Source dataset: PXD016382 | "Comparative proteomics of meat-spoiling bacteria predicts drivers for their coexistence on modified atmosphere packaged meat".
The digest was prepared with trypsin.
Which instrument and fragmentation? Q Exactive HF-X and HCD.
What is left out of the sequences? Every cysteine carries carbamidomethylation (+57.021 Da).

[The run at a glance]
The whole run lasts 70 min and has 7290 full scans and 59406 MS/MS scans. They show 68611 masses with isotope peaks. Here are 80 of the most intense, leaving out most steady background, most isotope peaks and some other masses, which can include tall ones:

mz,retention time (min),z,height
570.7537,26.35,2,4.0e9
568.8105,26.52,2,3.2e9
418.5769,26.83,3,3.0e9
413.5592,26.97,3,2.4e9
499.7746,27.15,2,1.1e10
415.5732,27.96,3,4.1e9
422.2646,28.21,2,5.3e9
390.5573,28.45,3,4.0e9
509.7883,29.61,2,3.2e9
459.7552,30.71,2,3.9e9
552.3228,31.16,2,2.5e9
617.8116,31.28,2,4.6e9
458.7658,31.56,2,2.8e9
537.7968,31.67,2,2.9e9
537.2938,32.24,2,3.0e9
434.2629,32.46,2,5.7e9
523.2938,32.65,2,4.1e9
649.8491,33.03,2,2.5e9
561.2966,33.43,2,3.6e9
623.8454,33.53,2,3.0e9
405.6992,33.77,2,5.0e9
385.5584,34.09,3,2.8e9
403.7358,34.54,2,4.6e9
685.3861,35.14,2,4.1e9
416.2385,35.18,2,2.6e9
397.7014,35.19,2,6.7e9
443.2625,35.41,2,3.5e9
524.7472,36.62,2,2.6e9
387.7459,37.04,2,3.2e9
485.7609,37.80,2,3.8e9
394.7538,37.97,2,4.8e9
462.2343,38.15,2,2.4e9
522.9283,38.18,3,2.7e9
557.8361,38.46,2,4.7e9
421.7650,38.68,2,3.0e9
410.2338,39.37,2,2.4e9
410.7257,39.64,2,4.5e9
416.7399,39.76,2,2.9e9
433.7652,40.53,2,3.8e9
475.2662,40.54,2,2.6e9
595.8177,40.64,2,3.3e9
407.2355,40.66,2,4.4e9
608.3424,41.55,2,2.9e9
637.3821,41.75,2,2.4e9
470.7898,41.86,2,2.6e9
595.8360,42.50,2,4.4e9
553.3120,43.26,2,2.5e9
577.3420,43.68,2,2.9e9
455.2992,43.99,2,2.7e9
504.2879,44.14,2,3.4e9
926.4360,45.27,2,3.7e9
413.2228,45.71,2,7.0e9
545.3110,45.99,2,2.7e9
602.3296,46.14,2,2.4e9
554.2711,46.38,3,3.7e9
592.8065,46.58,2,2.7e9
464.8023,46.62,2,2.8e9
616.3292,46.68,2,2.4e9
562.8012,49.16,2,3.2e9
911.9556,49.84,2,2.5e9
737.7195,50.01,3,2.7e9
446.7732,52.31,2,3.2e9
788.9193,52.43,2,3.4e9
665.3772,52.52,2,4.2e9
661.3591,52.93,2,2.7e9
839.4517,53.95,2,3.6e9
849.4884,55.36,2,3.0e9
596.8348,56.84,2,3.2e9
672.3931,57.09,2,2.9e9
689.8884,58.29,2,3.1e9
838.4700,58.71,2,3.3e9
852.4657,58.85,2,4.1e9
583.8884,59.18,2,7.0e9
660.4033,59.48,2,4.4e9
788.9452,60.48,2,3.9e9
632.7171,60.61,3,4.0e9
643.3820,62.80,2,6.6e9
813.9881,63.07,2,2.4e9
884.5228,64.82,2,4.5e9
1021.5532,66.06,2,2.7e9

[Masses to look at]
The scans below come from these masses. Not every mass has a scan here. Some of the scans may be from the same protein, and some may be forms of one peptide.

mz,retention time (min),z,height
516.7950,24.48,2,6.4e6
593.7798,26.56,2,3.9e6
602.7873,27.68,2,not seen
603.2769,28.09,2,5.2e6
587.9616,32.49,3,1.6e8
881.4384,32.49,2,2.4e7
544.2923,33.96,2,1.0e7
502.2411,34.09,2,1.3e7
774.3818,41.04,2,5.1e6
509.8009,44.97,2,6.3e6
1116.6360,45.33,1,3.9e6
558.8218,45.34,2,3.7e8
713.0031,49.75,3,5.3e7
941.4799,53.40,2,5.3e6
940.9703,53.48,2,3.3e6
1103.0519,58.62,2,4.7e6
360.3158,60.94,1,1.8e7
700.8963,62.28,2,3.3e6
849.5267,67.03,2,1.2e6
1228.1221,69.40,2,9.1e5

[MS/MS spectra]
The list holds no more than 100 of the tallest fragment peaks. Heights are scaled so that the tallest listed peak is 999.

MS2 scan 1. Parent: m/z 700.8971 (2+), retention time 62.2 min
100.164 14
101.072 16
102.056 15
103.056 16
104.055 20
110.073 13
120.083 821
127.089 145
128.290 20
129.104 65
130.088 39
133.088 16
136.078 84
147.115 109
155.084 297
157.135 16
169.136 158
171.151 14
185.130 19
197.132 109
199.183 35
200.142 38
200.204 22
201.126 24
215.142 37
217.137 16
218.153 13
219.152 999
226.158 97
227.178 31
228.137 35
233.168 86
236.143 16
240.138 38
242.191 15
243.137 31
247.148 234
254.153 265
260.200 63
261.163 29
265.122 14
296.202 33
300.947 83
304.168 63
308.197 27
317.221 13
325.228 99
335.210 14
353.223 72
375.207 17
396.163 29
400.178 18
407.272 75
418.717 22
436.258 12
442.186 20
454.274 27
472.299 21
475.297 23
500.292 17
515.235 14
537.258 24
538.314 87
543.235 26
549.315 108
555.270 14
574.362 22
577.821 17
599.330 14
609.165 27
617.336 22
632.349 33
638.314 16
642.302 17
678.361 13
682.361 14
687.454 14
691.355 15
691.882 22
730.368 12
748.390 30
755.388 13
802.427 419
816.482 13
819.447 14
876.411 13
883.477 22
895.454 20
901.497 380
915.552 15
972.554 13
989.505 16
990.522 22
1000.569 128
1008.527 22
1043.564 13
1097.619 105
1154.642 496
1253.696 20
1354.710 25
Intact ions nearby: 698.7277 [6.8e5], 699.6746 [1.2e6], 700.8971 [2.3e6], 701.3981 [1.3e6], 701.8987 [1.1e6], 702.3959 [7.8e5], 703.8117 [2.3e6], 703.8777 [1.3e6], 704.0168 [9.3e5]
Assigned peaks:
y(1) 147.12
y(2) 260.20
y(3) 407.27
y(4) 538.31
y(6) 802.43
y(7) 901.50
y(8) 1000.57
y(9) 1097.62
y(9)^2+ 549.32
y(10) 1154.64
y(10)^2+ 577.82
b(2) 247.15
b(3) 304.17
b(5) 500.29
y(1)-18 129.10
y(1)-17 130.09
y(2)-18 242.19
y(7)-18 883.48
a(2) 219.15
a(5) 472.30
p-18^2+ 691.88
internal GP-28 127.09
internal GP 155.08
internal PV-28 169.14
internal PV 197.13
internal VT 201.13
internal FL-28 233.17
internal VGP 254.15
internal FL 261.16
internal TY 265.12
internal PVV 296.20
internal VGPV 353.22
internal TYM 396.16
internal YMF 442.19
internal TYMF 543.24
internal YMFL 555.27
internal PVVTYM 691.36
M immonium 104.06
F immonium 120.08
Y immonium 136.08
Leading candidate: FVGPVVTYMFLK
Probability correct: 99%
Competing matches: none

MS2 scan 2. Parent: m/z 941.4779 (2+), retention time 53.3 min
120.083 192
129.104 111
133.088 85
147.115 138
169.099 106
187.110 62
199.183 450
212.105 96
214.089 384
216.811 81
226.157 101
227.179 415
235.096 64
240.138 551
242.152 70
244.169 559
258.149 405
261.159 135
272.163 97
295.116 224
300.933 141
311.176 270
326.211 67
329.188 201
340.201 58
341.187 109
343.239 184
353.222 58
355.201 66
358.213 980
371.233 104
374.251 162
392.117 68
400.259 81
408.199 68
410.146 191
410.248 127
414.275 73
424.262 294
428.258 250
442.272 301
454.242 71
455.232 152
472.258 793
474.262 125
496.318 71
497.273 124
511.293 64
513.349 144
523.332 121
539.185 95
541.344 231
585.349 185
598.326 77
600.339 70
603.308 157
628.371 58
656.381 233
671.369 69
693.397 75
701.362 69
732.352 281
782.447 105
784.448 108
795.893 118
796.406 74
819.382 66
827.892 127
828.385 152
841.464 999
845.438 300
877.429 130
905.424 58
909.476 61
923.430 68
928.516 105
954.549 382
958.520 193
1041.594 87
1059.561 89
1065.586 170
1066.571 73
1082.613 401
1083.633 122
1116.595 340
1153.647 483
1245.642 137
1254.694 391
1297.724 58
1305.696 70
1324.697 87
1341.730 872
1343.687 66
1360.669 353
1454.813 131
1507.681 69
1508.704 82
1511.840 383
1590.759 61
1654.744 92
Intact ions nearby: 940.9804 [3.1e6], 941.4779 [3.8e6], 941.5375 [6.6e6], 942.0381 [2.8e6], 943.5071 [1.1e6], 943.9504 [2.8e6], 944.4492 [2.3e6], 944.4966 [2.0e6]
Assigned peaks:
y(1) 147.12
y(2) 244.17
y(4) 474.26
y(5) 603.31
y(6) 732.35
y(7) 845.44
y(8) 958.52
y(9) 1059.56
y(10) 1116.60
y(11) 1245.64
y(12) 1360.67
y(14)^2+ 827.89
b(2) 227.18
b(3) 374.25
b(8) 923.43
y(1)-18 129.10
y(2)-18 226.16
y(3)-18 355.20
y(14)-64^2+ 795.89
y(14)-17^2+ 819.38
b(6)-64 701.36
b(8)-18 905.42
b(12)-64 1343.69
a(2) 199.18
internal GTI 272.16
internal M(ox)DE 392.12
internal IFM(ox) 408.20
internal FM(ox)D 410.15
internal FM(ox)DE 539.19
F immonium 120.08
Leading candidate: IIFM(ox)DEGTIIEETEPK via the M+1 peak
Probability correct: 99%
Competing matches: none

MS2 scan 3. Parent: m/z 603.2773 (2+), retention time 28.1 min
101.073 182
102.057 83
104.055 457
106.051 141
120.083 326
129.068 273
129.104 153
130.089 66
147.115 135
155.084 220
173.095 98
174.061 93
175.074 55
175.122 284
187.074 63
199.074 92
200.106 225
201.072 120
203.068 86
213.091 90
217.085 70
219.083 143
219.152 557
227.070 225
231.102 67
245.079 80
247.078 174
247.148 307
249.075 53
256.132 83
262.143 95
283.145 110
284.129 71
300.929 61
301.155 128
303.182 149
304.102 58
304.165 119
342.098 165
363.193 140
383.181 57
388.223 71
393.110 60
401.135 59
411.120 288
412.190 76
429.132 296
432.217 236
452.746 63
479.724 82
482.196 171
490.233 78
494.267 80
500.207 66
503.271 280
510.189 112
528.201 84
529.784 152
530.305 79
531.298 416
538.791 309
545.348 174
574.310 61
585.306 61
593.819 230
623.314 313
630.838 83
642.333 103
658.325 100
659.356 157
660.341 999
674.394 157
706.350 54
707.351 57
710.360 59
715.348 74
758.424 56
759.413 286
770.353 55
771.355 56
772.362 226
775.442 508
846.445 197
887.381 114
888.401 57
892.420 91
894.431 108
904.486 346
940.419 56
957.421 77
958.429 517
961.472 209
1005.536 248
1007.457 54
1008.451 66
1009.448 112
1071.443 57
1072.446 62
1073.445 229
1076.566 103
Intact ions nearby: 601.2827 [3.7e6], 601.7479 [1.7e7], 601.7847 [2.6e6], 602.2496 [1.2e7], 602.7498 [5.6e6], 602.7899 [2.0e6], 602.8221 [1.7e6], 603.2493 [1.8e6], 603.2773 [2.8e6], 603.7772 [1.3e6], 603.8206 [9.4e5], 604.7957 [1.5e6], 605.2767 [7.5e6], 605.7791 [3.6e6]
Assigned peaks:
y(1) 175.12
y(2) 303.18
y(4) 531.30
y(5) 660.34
y(6) 759.41
y(7) 846.45
y(8) 961.47
b(2) 245.08
y(5)-18 642.33
b(2)-18 227.07
b(3)-18 342.10
b(4)-18 429.13
b(5)-18 528.20
a(1) 102.06
a(2) 217.09
Q immonium 101.07
Leading candidate: EDDSVEVQ(deam)QR
Probability correct: 65%
Competing matches: EDDSVEVQQ(deam)R 35%
Too few site-determining ions to place the modification firmly.

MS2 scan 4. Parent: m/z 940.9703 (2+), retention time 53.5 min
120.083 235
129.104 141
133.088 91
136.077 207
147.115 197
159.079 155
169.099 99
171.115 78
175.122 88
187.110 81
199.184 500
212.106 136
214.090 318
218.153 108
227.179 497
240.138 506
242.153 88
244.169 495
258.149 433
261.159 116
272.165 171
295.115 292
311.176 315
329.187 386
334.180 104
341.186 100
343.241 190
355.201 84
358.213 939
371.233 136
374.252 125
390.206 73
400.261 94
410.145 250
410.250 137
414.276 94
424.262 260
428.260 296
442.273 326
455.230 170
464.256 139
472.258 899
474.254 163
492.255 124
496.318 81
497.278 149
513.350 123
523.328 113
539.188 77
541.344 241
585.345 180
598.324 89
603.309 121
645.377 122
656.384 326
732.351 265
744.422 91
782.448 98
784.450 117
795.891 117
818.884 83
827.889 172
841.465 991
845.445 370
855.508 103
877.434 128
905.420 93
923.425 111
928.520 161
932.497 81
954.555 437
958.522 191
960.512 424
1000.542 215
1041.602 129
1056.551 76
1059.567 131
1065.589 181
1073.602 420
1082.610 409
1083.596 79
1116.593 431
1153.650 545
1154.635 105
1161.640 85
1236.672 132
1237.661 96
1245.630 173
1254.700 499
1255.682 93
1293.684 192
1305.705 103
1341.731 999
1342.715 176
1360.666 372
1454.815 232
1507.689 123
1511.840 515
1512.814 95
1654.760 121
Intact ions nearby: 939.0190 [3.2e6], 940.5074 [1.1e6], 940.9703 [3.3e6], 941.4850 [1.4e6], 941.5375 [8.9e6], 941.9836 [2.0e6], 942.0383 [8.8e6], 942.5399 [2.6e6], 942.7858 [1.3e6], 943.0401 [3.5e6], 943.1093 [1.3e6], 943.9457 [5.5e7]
Assigned peaks:
y(1) 147.12
y(2) 244.17
y(5) 603.31
y(6) 732.35
y(7) 845.45
y(8) 958.52
y(9) 1059.57
y(10) 1116.59
y(11) 1245.63
y(12) 1360.67
y(13) 1507.69
y(14) 1654.76
y(14)^2+ 827.89
b(2) 227.18
b(3) 374.25
b(8) 923.43
y(1)-18 129.10
y(3)-18 355.20
y(14)-64^2+ 795.89
y(14)-18^2+ 818.88
b(8)-18 905.42
a(2) 199.18
F immonium 120.08
Leading candidate: IIFM(ox)DEGTIIEETEPK
Probability correct: 90%
Competing matches: none
Looks chimeric with: VSALGLSTAQIGQAINPNK [z=2] - b(2) 187.11, b(3) 258.15, y(2) 261.16, y(3) 358.21, b(4) 371.23, y(4) 472.26, b(6) 541.34, y(5) 585.35, y(6) 656.38, y(8) 841.47, b(10) 928.52, y(9) 954.56, b(11) 1041.60, y(10) 1082.61, y(11) 1153.65, y(12) 1254.70, y(13) 1341.73, y(14) 1454.82, y(15) 1511.84

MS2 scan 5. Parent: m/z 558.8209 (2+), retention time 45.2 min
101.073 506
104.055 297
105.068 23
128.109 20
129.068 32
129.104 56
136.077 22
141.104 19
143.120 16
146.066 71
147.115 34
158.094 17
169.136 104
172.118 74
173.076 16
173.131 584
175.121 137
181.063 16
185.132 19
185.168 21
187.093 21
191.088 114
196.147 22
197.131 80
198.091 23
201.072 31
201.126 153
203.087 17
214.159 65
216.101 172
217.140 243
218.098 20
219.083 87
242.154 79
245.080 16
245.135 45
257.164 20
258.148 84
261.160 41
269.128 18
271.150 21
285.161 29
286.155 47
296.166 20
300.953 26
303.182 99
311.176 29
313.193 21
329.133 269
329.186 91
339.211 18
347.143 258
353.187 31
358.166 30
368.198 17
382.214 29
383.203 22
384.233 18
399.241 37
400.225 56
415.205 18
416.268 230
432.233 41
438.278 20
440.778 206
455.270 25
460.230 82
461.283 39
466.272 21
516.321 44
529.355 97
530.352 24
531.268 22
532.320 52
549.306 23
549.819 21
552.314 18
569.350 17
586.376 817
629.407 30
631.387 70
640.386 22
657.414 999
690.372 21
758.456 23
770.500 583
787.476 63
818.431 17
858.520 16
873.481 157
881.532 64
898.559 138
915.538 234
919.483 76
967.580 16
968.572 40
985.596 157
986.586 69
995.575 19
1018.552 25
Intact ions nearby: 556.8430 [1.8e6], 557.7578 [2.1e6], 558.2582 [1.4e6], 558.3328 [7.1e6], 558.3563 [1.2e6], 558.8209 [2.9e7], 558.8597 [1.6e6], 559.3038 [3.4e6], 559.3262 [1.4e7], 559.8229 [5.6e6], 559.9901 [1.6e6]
Assigned peaks:
y(1) 175.12
y(2) 303.18
y(3) 416.27
y(4) 529.36
y(5) 586.38
y(6) 657.41
y(7) 770.50
y(8) 898.56
y(9) 985.60
b(2) 219.08
b(3) 347.14
b(4) 460.23
b(5) 531.27
y(1)-17 158.09
y(2)-17 286.16
y(3)-17 399.24
y(5)-17 569.35
y(6)-17 640.39
y(8)-17 881.53
y(9)-18 967.58
y(9)-17 968.57
b(2)-18 201.07
b(3)-18 329.13
a(2) 191.09
a(4) 432.23
p-18^2+ 549.82
internal AG 129.07
internal LA 185.13
internal SQ-18 198.09
internal QL-28 214.16
internal SQ 216.10
internal QL 242.15
internal SQL-18 311.18
internal QLA 313.19
internal SQL 329.19
internal SQLA 400.23
Q immonium 101.07
M immonium 104.06
Leading candidate: MSQLAGIIQR
Probability correct: 99%
Competing matches: none
Looks chimeric with: MIDEIGNVVK [z=2] - y(1) 147.12, b(2) 245.14, y(5) 516.32, y(6) 629.41, y(7) 758.46, y(8) 873.48

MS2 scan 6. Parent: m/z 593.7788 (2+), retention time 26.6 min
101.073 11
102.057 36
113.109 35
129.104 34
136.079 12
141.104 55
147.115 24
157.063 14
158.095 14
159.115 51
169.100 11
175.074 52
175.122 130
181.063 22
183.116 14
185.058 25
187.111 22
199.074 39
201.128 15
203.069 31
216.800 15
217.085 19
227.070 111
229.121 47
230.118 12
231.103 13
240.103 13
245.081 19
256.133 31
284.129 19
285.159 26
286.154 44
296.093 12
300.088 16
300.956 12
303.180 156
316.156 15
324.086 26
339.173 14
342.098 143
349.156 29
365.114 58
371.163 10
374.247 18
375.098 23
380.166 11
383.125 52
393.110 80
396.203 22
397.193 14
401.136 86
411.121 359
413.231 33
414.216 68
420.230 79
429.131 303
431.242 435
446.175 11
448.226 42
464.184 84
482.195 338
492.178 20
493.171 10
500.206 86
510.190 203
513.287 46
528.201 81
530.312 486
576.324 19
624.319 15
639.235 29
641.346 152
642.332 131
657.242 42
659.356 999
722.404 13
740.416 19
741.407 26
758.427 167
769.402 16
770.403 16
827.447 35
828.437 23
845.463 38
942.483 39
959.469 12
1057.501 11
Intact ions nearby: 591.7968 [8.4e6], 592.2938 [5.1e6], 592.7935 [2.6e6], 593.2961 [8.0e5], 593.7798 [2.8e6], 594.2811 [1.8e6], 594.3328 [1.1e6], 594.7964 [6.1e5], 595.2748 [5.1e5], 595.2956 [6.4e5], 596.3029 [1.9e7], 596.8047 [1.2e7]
Assigned peaks:
y(1) 175.12
y(2) 303.18
y(3) 431.24
y(4) 530.31
y(5) 659.36
y(6) 758.43
y(7) 845.46
y(8) 942.48
y(9) 1057.50
b(2) 245.08
b(3) 342.10
b(4) 429.13
b(5) 528.20
b(6) 657.24
y(1)-17 158.10
y(2)-17 286.15
y(3)-18 413.23
y(3)-17 414.22
y(4)-17 513.29
y(5)-18 641.35
y(5)-17 642.33
y(6)-18 740.42
y(7)-18 827.45
y(7)-17 828.44
b(2)-18 227.07
b(3)-18 324.09
b(4)-18 411.12
b(5)-18 510.19
b(6)-18 639.24
a(1) 102.06
a(2) 217.09
a(4) 401.14
a(5) 500.21
internal D(-h2o)S-28 157.06
internal SV-28 159.12
internal SV-18 169.10
internal D(-h2o)S 185.06
internal SV 187.11
internal VE-28 201.13
internal VE 229.12
internal D(-h2o)SV 284.13
internal DD(-h2o)S 300.09
internal SVE 316.16
Q immonium 101.07
Leading candidate: EDD(-h2o)SVEVQQR
Probability correct: 85%
Competing matches: none

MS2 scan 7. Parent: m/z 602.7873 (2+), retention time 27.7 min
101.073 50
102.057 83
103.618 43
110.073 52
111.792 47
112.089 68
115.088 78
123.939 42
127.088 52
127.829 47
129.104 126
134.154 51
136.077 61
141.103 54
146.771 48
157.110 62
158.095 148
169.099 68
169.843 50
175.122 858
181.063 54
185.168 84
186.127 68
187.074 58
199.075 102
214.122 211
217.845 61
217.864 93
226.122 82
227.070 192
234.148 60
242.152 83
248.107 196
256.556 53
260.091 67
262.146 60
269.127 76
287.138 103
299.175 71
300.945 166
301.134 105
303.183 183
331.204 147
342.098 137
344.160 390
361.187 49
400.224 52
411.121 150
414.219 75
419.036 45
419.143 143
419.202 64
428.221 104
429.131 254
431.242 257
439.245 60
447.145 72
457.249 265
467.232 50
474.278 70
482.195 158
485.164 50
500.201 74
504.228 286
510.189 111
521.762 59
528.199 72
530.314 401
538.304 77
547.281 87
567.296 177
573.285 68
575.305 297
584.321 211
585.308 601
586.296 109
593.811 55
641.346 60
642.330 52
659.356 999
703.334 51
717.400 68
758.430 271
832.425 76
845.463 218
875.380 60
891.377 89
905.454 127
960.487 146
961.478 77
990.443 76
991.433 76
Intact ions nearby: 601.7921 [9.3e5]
Against scan 6, the neutral mass is about 18.02 Da heavier. The peaks in common include scan 6's y(1), y(2), y(3), y(4), y(5), y(6) and y(7). Moved by the same mass: scan 6's b(4) to 447.15, y(8) to 960.49.
Assigned peaks:
y(1) 175.12
y(2) 303.18
y(3) 431.24
y(4) 530.31
y(5) 659.36
y(6) 758.43
y(7) 845.46
y(8) 960.49
b(4) 447.15
y(1)-18 157.11
y(1)-17 158.10
y(3)-17 414.22
y(5)-18 641.35
y(5)-17 642.33
b(2)-18 227.07
b(3)-18 342.10
b(4)-18 429.13
b(5)-18 528.20
a(1) 102.06
Q immonium 101.07
R-17 immonium 112.09
Leading candidate: EDDSVEVQQR
Probability correct: 99%
Competing matches: none

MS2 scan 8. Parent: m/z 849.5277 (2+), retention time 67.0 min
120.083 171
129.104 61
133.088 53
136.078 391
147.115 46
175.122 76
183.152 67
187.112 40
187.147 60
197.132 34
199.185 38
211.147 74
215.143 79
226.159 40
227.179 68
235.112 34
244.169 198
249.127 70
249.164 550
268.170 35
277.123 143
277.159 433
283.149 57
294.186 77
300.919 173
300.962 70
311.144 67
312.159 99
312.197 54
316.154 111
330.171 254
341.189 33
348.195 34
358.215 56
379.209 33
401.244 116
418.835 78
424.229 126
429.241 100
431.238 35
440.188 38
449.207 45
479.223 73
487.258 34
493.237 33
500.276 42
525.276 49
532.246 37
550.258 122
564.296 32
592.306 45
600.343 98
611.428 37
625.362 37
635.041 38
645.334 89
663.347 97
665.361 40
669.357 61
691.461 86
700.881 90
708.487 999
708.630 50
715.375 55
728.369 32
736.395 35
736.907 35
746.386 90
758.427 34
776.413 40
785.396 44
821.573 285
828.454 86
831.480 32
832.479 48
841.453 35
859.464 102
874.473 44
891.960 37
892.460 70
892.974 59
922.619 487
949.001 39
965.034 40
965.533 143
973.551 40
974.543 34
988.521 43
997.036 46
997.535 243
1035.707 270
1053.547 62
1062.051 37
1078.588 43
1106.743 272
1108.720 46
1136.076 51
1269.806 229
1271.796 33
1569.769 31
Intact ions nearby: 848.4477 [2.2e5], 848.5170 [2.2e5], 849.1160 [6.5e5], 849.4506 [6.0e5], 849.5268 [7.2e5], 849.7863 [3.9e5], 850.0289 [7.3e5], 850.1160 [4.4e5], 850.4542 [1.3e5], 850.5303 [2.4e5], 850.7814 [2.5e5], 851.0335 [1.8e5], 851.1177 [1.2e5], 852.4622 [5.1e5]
Assigned peaks:
y(1) 175.12
y(5) 611.43
y(6) 708.49
y(7) 821.57
y(8) 922.62
y(9) 1035.71
y(10) 1106.74
y(11) 1269.81
b(2) 215.14
b(3) 330.17
b(4) 429.24
b(5) 592.31
b(6) 663.35
y(6)-17 691.46
b(2)-18 197.13
b(3)-18 312.16
b(6)-18 645.33
b(7)-18 758.43
b(8)-18 859.46
a(2) 187.15
a(4) 401.24
internal LP-28 183.15
internal LL-28 199.19
internal LP 211.15
internal LL 227.18
internal YA 235.11
internal TLP-18 294.19
internal TLP 312.20
internal TDV 316.15
internal YAL 348.20
internal DVYA 449.21
internal TDVY 479.22
Y immonium 136.08
Leading candidate: ITDVYALTLPPLLIR
Probability correct: 99%
Competing matches: none

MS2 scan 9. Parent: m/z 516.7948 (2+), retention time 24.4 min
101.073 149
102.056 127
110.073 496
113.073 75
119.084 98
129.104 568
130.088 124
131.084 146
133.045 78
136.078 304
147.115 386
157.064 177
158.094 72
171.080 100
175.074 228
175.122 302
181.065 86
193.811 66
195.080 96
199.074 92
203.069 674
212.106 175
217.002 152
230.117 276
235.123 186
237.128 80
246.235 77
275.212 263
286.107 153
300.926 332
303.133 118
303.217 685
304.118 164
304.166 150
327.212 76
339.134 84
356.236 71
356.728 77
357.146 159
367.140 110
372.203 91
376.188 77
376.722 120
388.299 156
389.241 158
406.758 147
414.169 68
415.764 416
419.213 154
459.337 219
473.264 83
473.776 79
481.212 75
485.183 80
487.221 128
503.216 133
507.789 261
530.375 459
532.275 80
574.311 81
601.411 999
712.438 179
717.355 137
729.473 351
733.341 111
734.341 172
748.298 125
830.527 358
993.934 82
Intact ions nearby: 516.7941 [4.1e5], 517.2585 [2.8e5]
Assigned peaks:
y(1) 147.12
y(2) 275.21
y(3) 388.30
y(4) 459.34
y(5) 530.38
y(6) 601.41
y(7) 729.47
y(8) 830.53
y(8)^2+ 415.76
b(2) 203.07
b(3) 304.12
b(5) 503.22
y(1)-18 129.10
y(1)-17 130.09
y(7)-17 712.44
y(7)-17^2+ 356.73
y(8)-18^2+ 406.76
b(3)-18 286.11
b(4)-18 414.17
a(2) 175.07
p-18^2+ 507.79
internal TQ-18 212.11
internal TQ 230.12
Q immonium 101.07
Leading candidate: SDTQAAALKK
Probability correct: 99%
Competing matches: none

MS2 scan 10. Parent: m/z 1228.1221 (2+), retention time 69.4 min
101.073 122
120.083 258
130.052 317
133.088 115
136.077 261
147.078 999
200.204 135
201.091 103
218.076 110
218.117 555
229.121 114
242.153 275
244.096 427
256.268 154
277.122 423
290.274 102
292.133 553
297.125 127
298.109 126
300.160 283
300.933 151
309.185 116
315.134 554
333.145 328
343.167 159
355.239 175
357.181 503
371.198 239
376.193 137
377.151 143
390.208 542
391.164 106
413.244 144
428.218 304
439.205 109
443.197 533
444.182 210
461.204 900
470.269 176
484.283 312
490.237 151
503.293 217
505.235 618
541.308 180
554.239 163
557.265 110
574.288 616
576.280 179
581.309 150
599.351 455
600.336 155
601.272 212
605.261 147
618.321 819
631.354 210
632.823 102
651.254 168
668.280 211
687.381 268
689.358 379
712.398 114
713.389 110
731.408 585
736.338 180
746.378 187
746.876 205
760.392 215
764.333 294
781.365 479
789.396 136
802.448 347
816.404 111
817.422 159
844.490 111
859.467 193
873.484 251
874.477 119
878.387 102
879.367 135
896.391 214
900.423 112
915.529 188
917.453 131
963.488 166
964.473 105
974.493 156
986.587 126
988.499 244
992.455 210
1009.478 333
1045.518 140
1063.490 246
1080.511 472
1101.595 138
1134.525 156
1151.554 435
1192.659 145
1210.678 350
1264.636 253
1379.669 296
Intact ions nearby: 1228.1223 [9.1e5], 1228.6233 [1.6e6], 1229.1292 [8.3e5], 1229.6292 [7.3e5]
Assigned peaks:
y(1) 147.08
y(2) 218.12
y(3) 333.15
y(4) 461.20
y(5) 574.29
y(6) 687.38
y(8) 963.49
b(2) 292.13
b(3) 439.21
b(4) 554.24
b(5) 668.28
b(6) 781.37
b(7) 896.39
b(8) 1009.48
b(9) 1080.51
b(10) 1151.55
b(11) 1264.64
b(12) 1379.67
y(1)-17 130.05
y(2)-17 201.09
y(3)-18 315.13
y(4)-18 443.20
y(4)-17 444.18
y(5)-17 557.27
b(5)-17 651.25
b(6)-17 764.33
b(7)-18 878.39
b(7)-17 879.37
b(8)-17 992.46
b(9)-17 1063.49
b(10)-17 1134.53
internal DLA 300.16
internal DNI 343.17
internal LLQ 355.24
internal LQD 357.18
internal DLAA 371.20
internal DIF 376.19
internal FDN 377.15
internal IFE 390.21
internal QFD 391.16
internal IDLA 413.24
internal LQDA 428.22
internal LLQD 470.27
internal ELLQ 484.28
internal FDNI 490.24
internal IFEL 503.29
internal DIFE 505.24
Q immonium 101.07
F immonium 120.08
Y immonium 136.08
Leading candidate: YQFDNIDLAAIDIFELLQDAQ
Probability correct: 99%
Competing matches: none

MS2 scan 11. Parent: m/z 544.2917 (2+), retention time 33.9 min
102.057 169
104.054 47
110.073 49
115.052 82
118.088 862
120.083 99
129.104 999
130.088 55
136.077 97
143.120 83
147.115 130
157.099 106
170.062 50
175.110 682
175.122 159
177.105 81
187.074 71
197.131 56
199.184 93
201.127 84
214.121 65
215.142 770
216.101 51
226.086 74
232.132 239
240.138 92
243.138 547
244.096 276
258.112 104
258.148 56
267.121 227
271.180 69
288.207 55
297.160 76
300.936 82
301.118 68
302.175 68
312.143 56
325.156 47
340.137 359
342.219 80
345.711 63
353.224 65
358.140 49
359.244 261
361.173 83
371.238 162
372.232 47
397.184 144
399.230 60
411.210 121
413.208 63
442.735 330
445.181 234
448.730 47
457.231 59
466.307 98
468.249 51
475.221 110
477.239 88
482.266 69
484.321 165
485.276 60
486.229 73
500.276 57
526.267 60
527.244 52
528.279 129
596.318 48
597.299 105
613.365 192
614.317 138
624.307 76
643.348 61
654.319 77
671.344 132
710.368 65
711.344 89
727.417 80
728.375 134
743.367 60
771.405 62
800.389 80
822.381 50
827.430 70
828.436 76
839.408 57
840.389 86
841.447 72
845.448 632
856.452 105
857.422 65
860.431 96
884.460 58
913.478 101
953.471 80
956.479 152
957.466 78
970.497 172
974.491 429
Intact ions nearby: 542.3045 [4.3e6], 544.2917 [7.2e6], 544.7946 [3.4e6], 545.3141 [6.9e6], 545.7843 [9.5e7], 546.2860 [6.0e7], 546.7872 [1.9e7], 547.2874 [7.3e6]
Assigned peaks:
y(1) 118.09
y(2) 175.11
y(3) 232.13
y(4) 361.17
y(5) 475.22
y(8) 845.45
y(9) 974.49
b(2) 243.14
b(3) 371.24
b(4) 484.32
b(5) 613.37
b(7) 856.45
b(8) 913.48
b(9) 970.50
y(2)-18 157.10
y(3)-18 214.12
y(8)-18 827.43
y(9)-18 956.48
y(9)-17 957.47
b(3)-18 353.22
b(4)-18 466.31
b(8)-17^2+ 448.73
b(9)-17 953.47
b(9)-17^2+ 477.24
a(2) 215.14
internal GG 115.05
internal EG 187.07
internal EN-28 216.10
internal EN-18 226.09
internal EK-18 240.14
internal EN 244.10
internal EK 258.15
internal NEG 301.12
internal NEGG 358.14
internal KLEN 485.28
internal LENE 486.23
internal EKLE 500.28
E immonium 102.06
Leading candidate: IEKLENEGGV
Probability correct: 99%
Competing matches: none

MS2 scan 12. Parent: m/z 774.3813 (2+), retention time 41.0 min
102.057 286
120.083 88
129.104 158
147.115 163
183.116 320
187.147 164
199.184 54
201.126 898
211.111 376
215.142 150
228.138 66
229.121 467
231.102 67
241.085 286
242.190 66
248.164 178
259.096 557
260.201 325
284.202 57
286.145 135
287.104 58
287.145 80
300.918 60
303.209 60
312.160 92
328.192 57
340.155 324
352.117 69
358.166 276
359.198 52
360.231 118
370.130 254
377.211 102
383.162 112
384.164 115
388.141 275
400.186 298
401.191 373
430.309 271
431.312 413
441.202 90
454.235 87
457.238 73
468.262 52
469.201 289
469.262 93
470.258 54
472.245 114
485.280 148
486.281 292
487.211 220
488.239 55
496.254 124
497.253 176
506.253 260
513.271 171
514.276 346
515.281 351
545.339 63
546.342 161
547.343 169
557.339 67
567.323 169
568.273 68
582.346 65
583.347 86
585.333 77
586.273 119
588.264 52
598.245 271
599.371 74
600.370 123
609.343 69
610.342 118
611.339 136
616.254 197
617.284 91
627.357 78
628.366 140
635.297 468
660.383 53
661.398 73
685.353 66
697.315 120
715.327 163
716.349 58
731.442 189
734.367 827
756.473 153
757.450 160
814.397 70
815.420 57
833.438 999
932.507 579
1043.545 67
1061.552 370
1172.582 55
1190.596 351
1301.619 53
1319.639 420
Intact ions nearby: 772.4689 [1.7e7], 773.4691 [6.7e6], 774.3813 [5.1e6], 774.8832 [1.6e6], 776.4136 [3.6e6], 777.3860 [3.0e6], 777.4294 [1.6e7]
Assigned peaks:
y(1) 147.12
y(2) 248.16
y(3) 377.21
y(4) 506.25
y(5) 635.30
y(6) 734.37
y(7) 833.44
y(8) 932.51
y(9) 1061.55
y(10) 1190.60
y(11) 1319.64
b(2) 229.12
b(3) 358.17
b(4) 487.21
b(5) 616.25
b(6) 715.33
b(7) 814.40
y(1)-18 129.10
y(3)-18 359.20
y(4)-18 488.24
y(5)-18 617.28
y(7)-18 815.42
y(9)-18 1043.55
y(10)-18 1172.58
y(11)-18 1301.62
b(2)-18 211.11
b(3)-18 340.16
b(4)-18 469.20
b(5)-18 598.25
b(6)-18 697.32
a(1) 102.06
a(2) 201.13
internal ET 231.10
internal EE-18 241.09
internal EE 259.10
internal EVV 328.19
internal EEE-18 370.13
internal EEE 388.14
internal EEVV 457.24
Leading candidate: EVEEEVVVEEETK
Probability correct: 99%
Competing matches: none

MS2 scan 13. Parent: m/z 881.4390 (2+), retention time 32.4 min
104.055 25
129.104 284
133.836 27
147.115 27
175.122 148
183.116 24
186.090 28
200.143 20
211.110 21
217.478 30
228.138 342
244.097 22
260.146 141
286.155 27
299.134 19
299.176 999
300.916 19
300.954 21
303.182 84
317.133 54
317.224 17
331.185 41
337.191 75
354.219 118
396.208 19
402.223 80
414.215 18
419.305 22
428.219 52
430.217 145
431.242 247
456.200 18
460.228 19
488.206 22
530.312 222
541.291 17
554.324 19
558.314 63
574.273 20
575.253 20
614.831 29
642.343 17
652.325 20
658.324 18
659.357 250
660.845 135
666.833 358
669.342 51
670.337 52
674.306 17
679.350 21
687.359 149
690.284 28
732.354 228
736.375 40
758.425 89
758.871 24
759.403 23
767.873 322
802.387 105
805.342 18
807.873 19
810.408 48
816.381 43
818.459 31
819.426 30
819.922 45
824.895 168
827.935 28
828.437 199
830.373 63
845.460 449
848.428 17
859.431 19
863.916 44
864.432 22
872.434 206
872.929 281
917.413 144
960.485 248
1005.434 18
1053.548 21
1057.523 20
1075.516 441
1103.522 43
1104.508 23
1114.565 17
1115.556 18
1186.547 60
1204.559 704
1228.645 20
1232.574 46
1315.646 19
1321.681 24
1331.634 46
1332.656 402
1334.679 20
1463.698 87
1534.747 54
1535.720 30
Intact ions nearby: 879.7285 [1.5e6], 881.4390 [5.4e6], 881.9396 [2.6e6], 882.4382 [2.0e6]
Compared with scan 7, the neutral mass is about 557.30 Da heavier. The peaks in common include that scan's y(1), y(2), y(3), y(4), y(5), y(6), y(7) and y(8).
Assigned peaks:
y(1) 175.12
y(2) 303.18
y(3) 431.24
y(4) 530.31
y(5) 659.36
y(6) 758.43
y(7) 845.46
y(8) 960.49
y(9) 1075.52
y(10) 1204.56
y(11) 1332.66
y(11)^2+ 666.83
y(12) 1463.70
y(12)^2+ 732.35
y(13) 1534.75
y(13)^2+ 767.87
y(14)^2+ 824.90
b(2) 228.14
b(3) 299.18
b(4) 430.22
b(5) 558.31
b(6) 687.36
b(7) 802.39
b(8) 917.41
b(10) 1103.52
b(11) 1232.57
b(12) 1331.63
y(2)-17 286.16
y(3)-17 414.22
y(7)-17 828.44
y(10)-18 1186.55
y(11)-17^2+ 658.32
y(13)-18^2+ 758.87
y(14)-17^2+ 816.38
b(2)-17 211.11
b(5)-17 541.29
b(6)-18 669.34
b(6)-17 670.34
a(2) 200.14
a(4) 402.22
p-18^2+ 872.43
p-17^2+ 872.93
internal NA 186.09
internal MK 260.15
internal NAM 317.13
internal AMK 331.19
internal AMKE 460.23
internal KEDD 488.21
M immonium 104.06
Leading candidate: LNAMKEDDSVEVQQR
Probability correct: 99%
Competing matches: none

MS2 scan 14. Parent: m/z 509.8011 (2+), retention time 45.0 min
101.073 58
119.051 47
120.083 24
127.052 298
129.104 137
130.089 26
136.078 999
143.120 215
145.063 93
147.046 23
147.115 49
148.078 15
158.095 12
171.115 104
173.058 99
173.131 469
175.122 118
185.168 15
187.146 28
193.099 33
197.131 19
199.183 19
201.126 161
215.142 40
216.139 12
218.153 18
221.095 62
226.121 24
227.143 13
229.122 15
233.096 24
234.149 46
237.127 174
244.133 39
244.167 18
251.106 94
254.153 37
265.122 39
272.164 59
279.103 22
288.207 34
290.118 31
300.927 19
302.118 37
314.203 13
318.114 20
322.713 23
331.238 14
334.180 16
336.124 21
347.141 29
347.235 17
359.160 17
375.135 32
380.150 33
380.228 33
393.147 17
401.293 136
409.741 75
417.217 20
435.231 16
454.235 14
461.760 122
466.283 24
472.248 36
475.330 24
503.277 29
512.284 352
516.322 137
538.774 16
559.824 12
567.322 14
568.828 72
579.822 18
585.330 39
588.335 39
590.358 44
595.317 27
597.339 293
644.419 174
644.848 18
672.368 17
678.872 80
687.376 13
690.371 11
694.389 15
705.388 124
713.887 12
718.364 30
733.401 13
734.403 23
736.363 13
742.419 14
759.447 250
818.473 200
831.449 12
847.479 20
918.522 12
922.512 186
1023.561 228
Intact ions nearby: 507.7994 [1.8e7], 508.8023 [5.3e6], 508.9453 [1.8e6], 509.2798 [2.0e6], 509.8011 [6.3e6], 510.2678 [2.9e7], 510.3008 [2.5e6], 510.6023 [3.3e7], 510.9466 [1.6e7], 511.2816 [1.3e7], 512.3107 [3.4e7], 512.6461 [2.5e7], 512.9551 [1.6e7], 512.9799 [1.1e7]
Assigned peaks: no assignments
Leading candidate: unidentified

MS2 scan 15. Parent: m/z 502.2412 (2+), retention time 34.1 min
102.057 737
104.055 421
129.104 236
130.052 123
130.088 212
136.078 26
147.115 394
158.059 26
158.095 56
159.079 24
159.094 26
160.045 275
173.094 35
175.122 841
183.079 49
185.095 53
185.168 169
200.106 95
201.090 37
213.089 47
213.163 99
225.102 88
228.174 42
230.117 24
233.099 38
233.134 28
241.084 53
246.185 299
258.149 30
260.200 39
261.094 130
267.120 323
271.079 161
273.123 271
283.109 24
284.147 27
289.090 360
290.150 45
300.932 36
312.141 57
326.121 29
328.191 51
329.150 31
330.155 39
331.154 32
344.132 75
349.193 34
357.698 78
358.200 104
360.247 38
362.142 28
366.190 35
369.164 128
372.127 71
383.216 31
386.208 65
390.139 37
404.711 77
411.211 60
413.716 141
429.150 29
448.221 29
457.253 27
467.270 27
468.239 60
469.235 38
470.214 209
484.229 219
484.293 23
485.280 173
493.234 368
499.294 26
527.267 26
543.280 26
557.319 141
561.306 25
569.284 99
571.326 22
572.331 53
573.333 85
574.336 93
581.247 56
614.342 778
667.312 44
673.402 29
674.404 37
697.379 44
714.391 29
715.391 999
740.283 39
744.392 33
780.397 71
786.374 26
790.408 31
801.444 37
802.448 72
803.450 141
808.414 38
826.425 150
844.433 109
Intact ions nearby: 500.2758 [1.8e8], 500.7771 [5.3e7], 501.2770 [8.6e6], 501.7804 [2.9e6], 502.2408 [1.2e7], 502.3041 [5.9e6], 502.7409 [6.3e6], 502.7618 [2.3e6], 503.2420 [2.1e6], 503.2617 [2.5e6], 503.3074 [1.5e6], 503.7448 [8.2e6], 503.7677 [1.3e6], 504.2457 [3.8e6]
Assigned peaks: no assignments
Leading candidate: no confident match

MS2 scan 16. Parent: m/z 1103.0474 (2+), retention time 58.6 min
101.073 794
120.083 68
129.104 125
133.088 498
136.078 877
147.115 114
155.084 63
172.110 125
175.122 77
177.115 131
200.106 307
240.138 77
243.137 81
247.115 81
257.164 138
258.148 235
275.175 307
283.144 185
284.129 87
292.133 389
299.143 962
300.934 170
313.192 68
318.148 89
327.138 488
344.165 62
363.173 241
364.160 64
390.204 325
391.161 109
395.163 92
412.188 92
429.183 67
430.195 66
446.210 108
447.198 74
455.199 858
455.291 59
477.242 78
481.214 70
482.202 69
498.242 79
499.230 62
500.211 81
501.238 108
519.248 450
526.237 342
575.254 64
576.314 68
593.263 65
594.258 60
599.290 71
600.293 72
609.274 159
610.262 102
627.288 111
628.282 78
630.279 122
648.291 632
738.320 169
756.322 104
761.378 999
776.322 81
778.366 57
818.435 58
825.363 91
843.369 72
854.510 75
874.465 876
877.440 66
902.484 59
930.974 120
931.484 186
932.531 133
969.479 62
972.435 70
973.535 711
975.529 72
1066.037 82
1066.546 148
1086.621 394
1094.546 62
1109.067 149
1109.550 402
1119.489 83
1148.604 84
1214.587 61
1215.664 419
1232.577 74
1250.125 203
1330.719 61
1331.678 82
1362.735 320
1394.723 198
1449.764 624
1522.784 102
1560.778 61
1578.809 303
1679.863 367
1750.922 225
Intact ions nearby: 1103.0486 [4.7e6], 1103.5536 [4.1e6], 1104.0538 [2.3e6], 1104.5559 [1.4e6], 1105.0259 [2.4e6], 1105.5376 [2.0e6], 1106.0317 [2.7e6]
Assigned peaks:
y(1) 147.12
y(2) 275.18
y(3) 390.20
y(4) 519.25
y(5) 648.29
y(6) 761.38
y(7) 874.47
y(8) 973.54
y(9) 1086.62
y(10) 1215.66
y(11) 1362.74
y(12) 1449.76
y(13) 1578.81
y(14) 1679.86
b(2) 327.14
b(3) 455.20
b(4) 526.24
b(5) 627.29
b(7) 843.37
b(9) 1119.49
y(1)-18 129.10
y(2)-18 257.16
y(2)-17 258.15
y(4)-18 501.24
y(5)-18 630.28
y(16)-18^2+ 930.97
b(5)-18 609.27
b(5)-17 610.26
b(6)-18 738.32
a(2) 299.14
a(4) 498.24
a(5) 599.29
p-17^2+ 1094.55
internal QA-28 172.11
internal QA 200.11
internal EI 243.14
internal YQ 292.13
internal YQA 363.17
internal EIVI 455.29
internal SFEI 477.24
Q immonium 101.07
F immonium 120.08
Y immonium 136.08
y(16)-18^2+ iso1 931.48
Leading candidate: YYQATESFEIVILEEDQK
Probability correct: 99%
Competing matches: none

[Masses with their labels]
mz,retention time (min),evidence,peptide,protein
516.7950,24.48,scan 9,SDTQAAALKK,peptidylprolyl isomerase (A0A1D2KYS8)
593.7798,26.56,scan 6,EDD(-h2o)SVEVQQR,ykuJ
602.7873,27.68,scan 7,EDDSVEVQQR,ykuJ
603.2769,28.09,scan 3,EDDSVEVQ(deam)QR (site uncertain),ykuJ
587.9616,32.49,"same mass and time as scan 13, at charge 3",LNAMKEDDSVEVQQR,ykuJ
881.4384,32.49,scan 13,LNAMKEDDSVEVQQR,ykuJ
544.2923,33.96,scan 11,IEKLENEGGV,DUF2977 domain-containing protein (A0A1D2KT38)
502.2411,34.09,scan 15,not assigned,-
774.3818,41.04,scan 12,EVEEEVVVEEETK,mscL
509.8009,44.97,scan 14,not assigned,-
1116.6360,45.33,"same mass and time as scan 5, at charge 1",MSQLAGIIQR,ykuJ
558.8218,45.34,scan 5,MSQLAGIIQR,ykuJ
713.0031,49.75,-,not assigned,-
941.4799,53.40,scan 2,IIFM(ox)DEGTIIEETEPK via the M+1 peak,artR
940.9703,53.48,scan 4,IIFM(ox)DEGTIIEETEPK,artR
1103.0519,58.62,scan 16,YYQATESFEIVILEEDQK,ykuJ
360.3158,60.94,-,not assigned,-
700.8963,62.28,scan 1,FVGPVVTYMFLK,DNA-3-methyladenine glycosylase (A0A1D2JX38)
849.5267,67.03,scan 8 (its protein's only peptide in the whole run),ITDVYALTLPPLLIR,N-acetyltransferase (A0A291KFT7) (rests on one peptide)
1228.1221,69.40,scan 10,YQFDNIDLAAIDIFELLQDAQ,ykuJ

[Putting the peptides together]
- Scans 3, 5, 6, 7, 10, 13 and 16: 5 peptides of DUF1797 domain-containing protein (ykuJ, A0A1D2KYE3). These scans cover residues 1-25 and 39-77 of its 77 residues.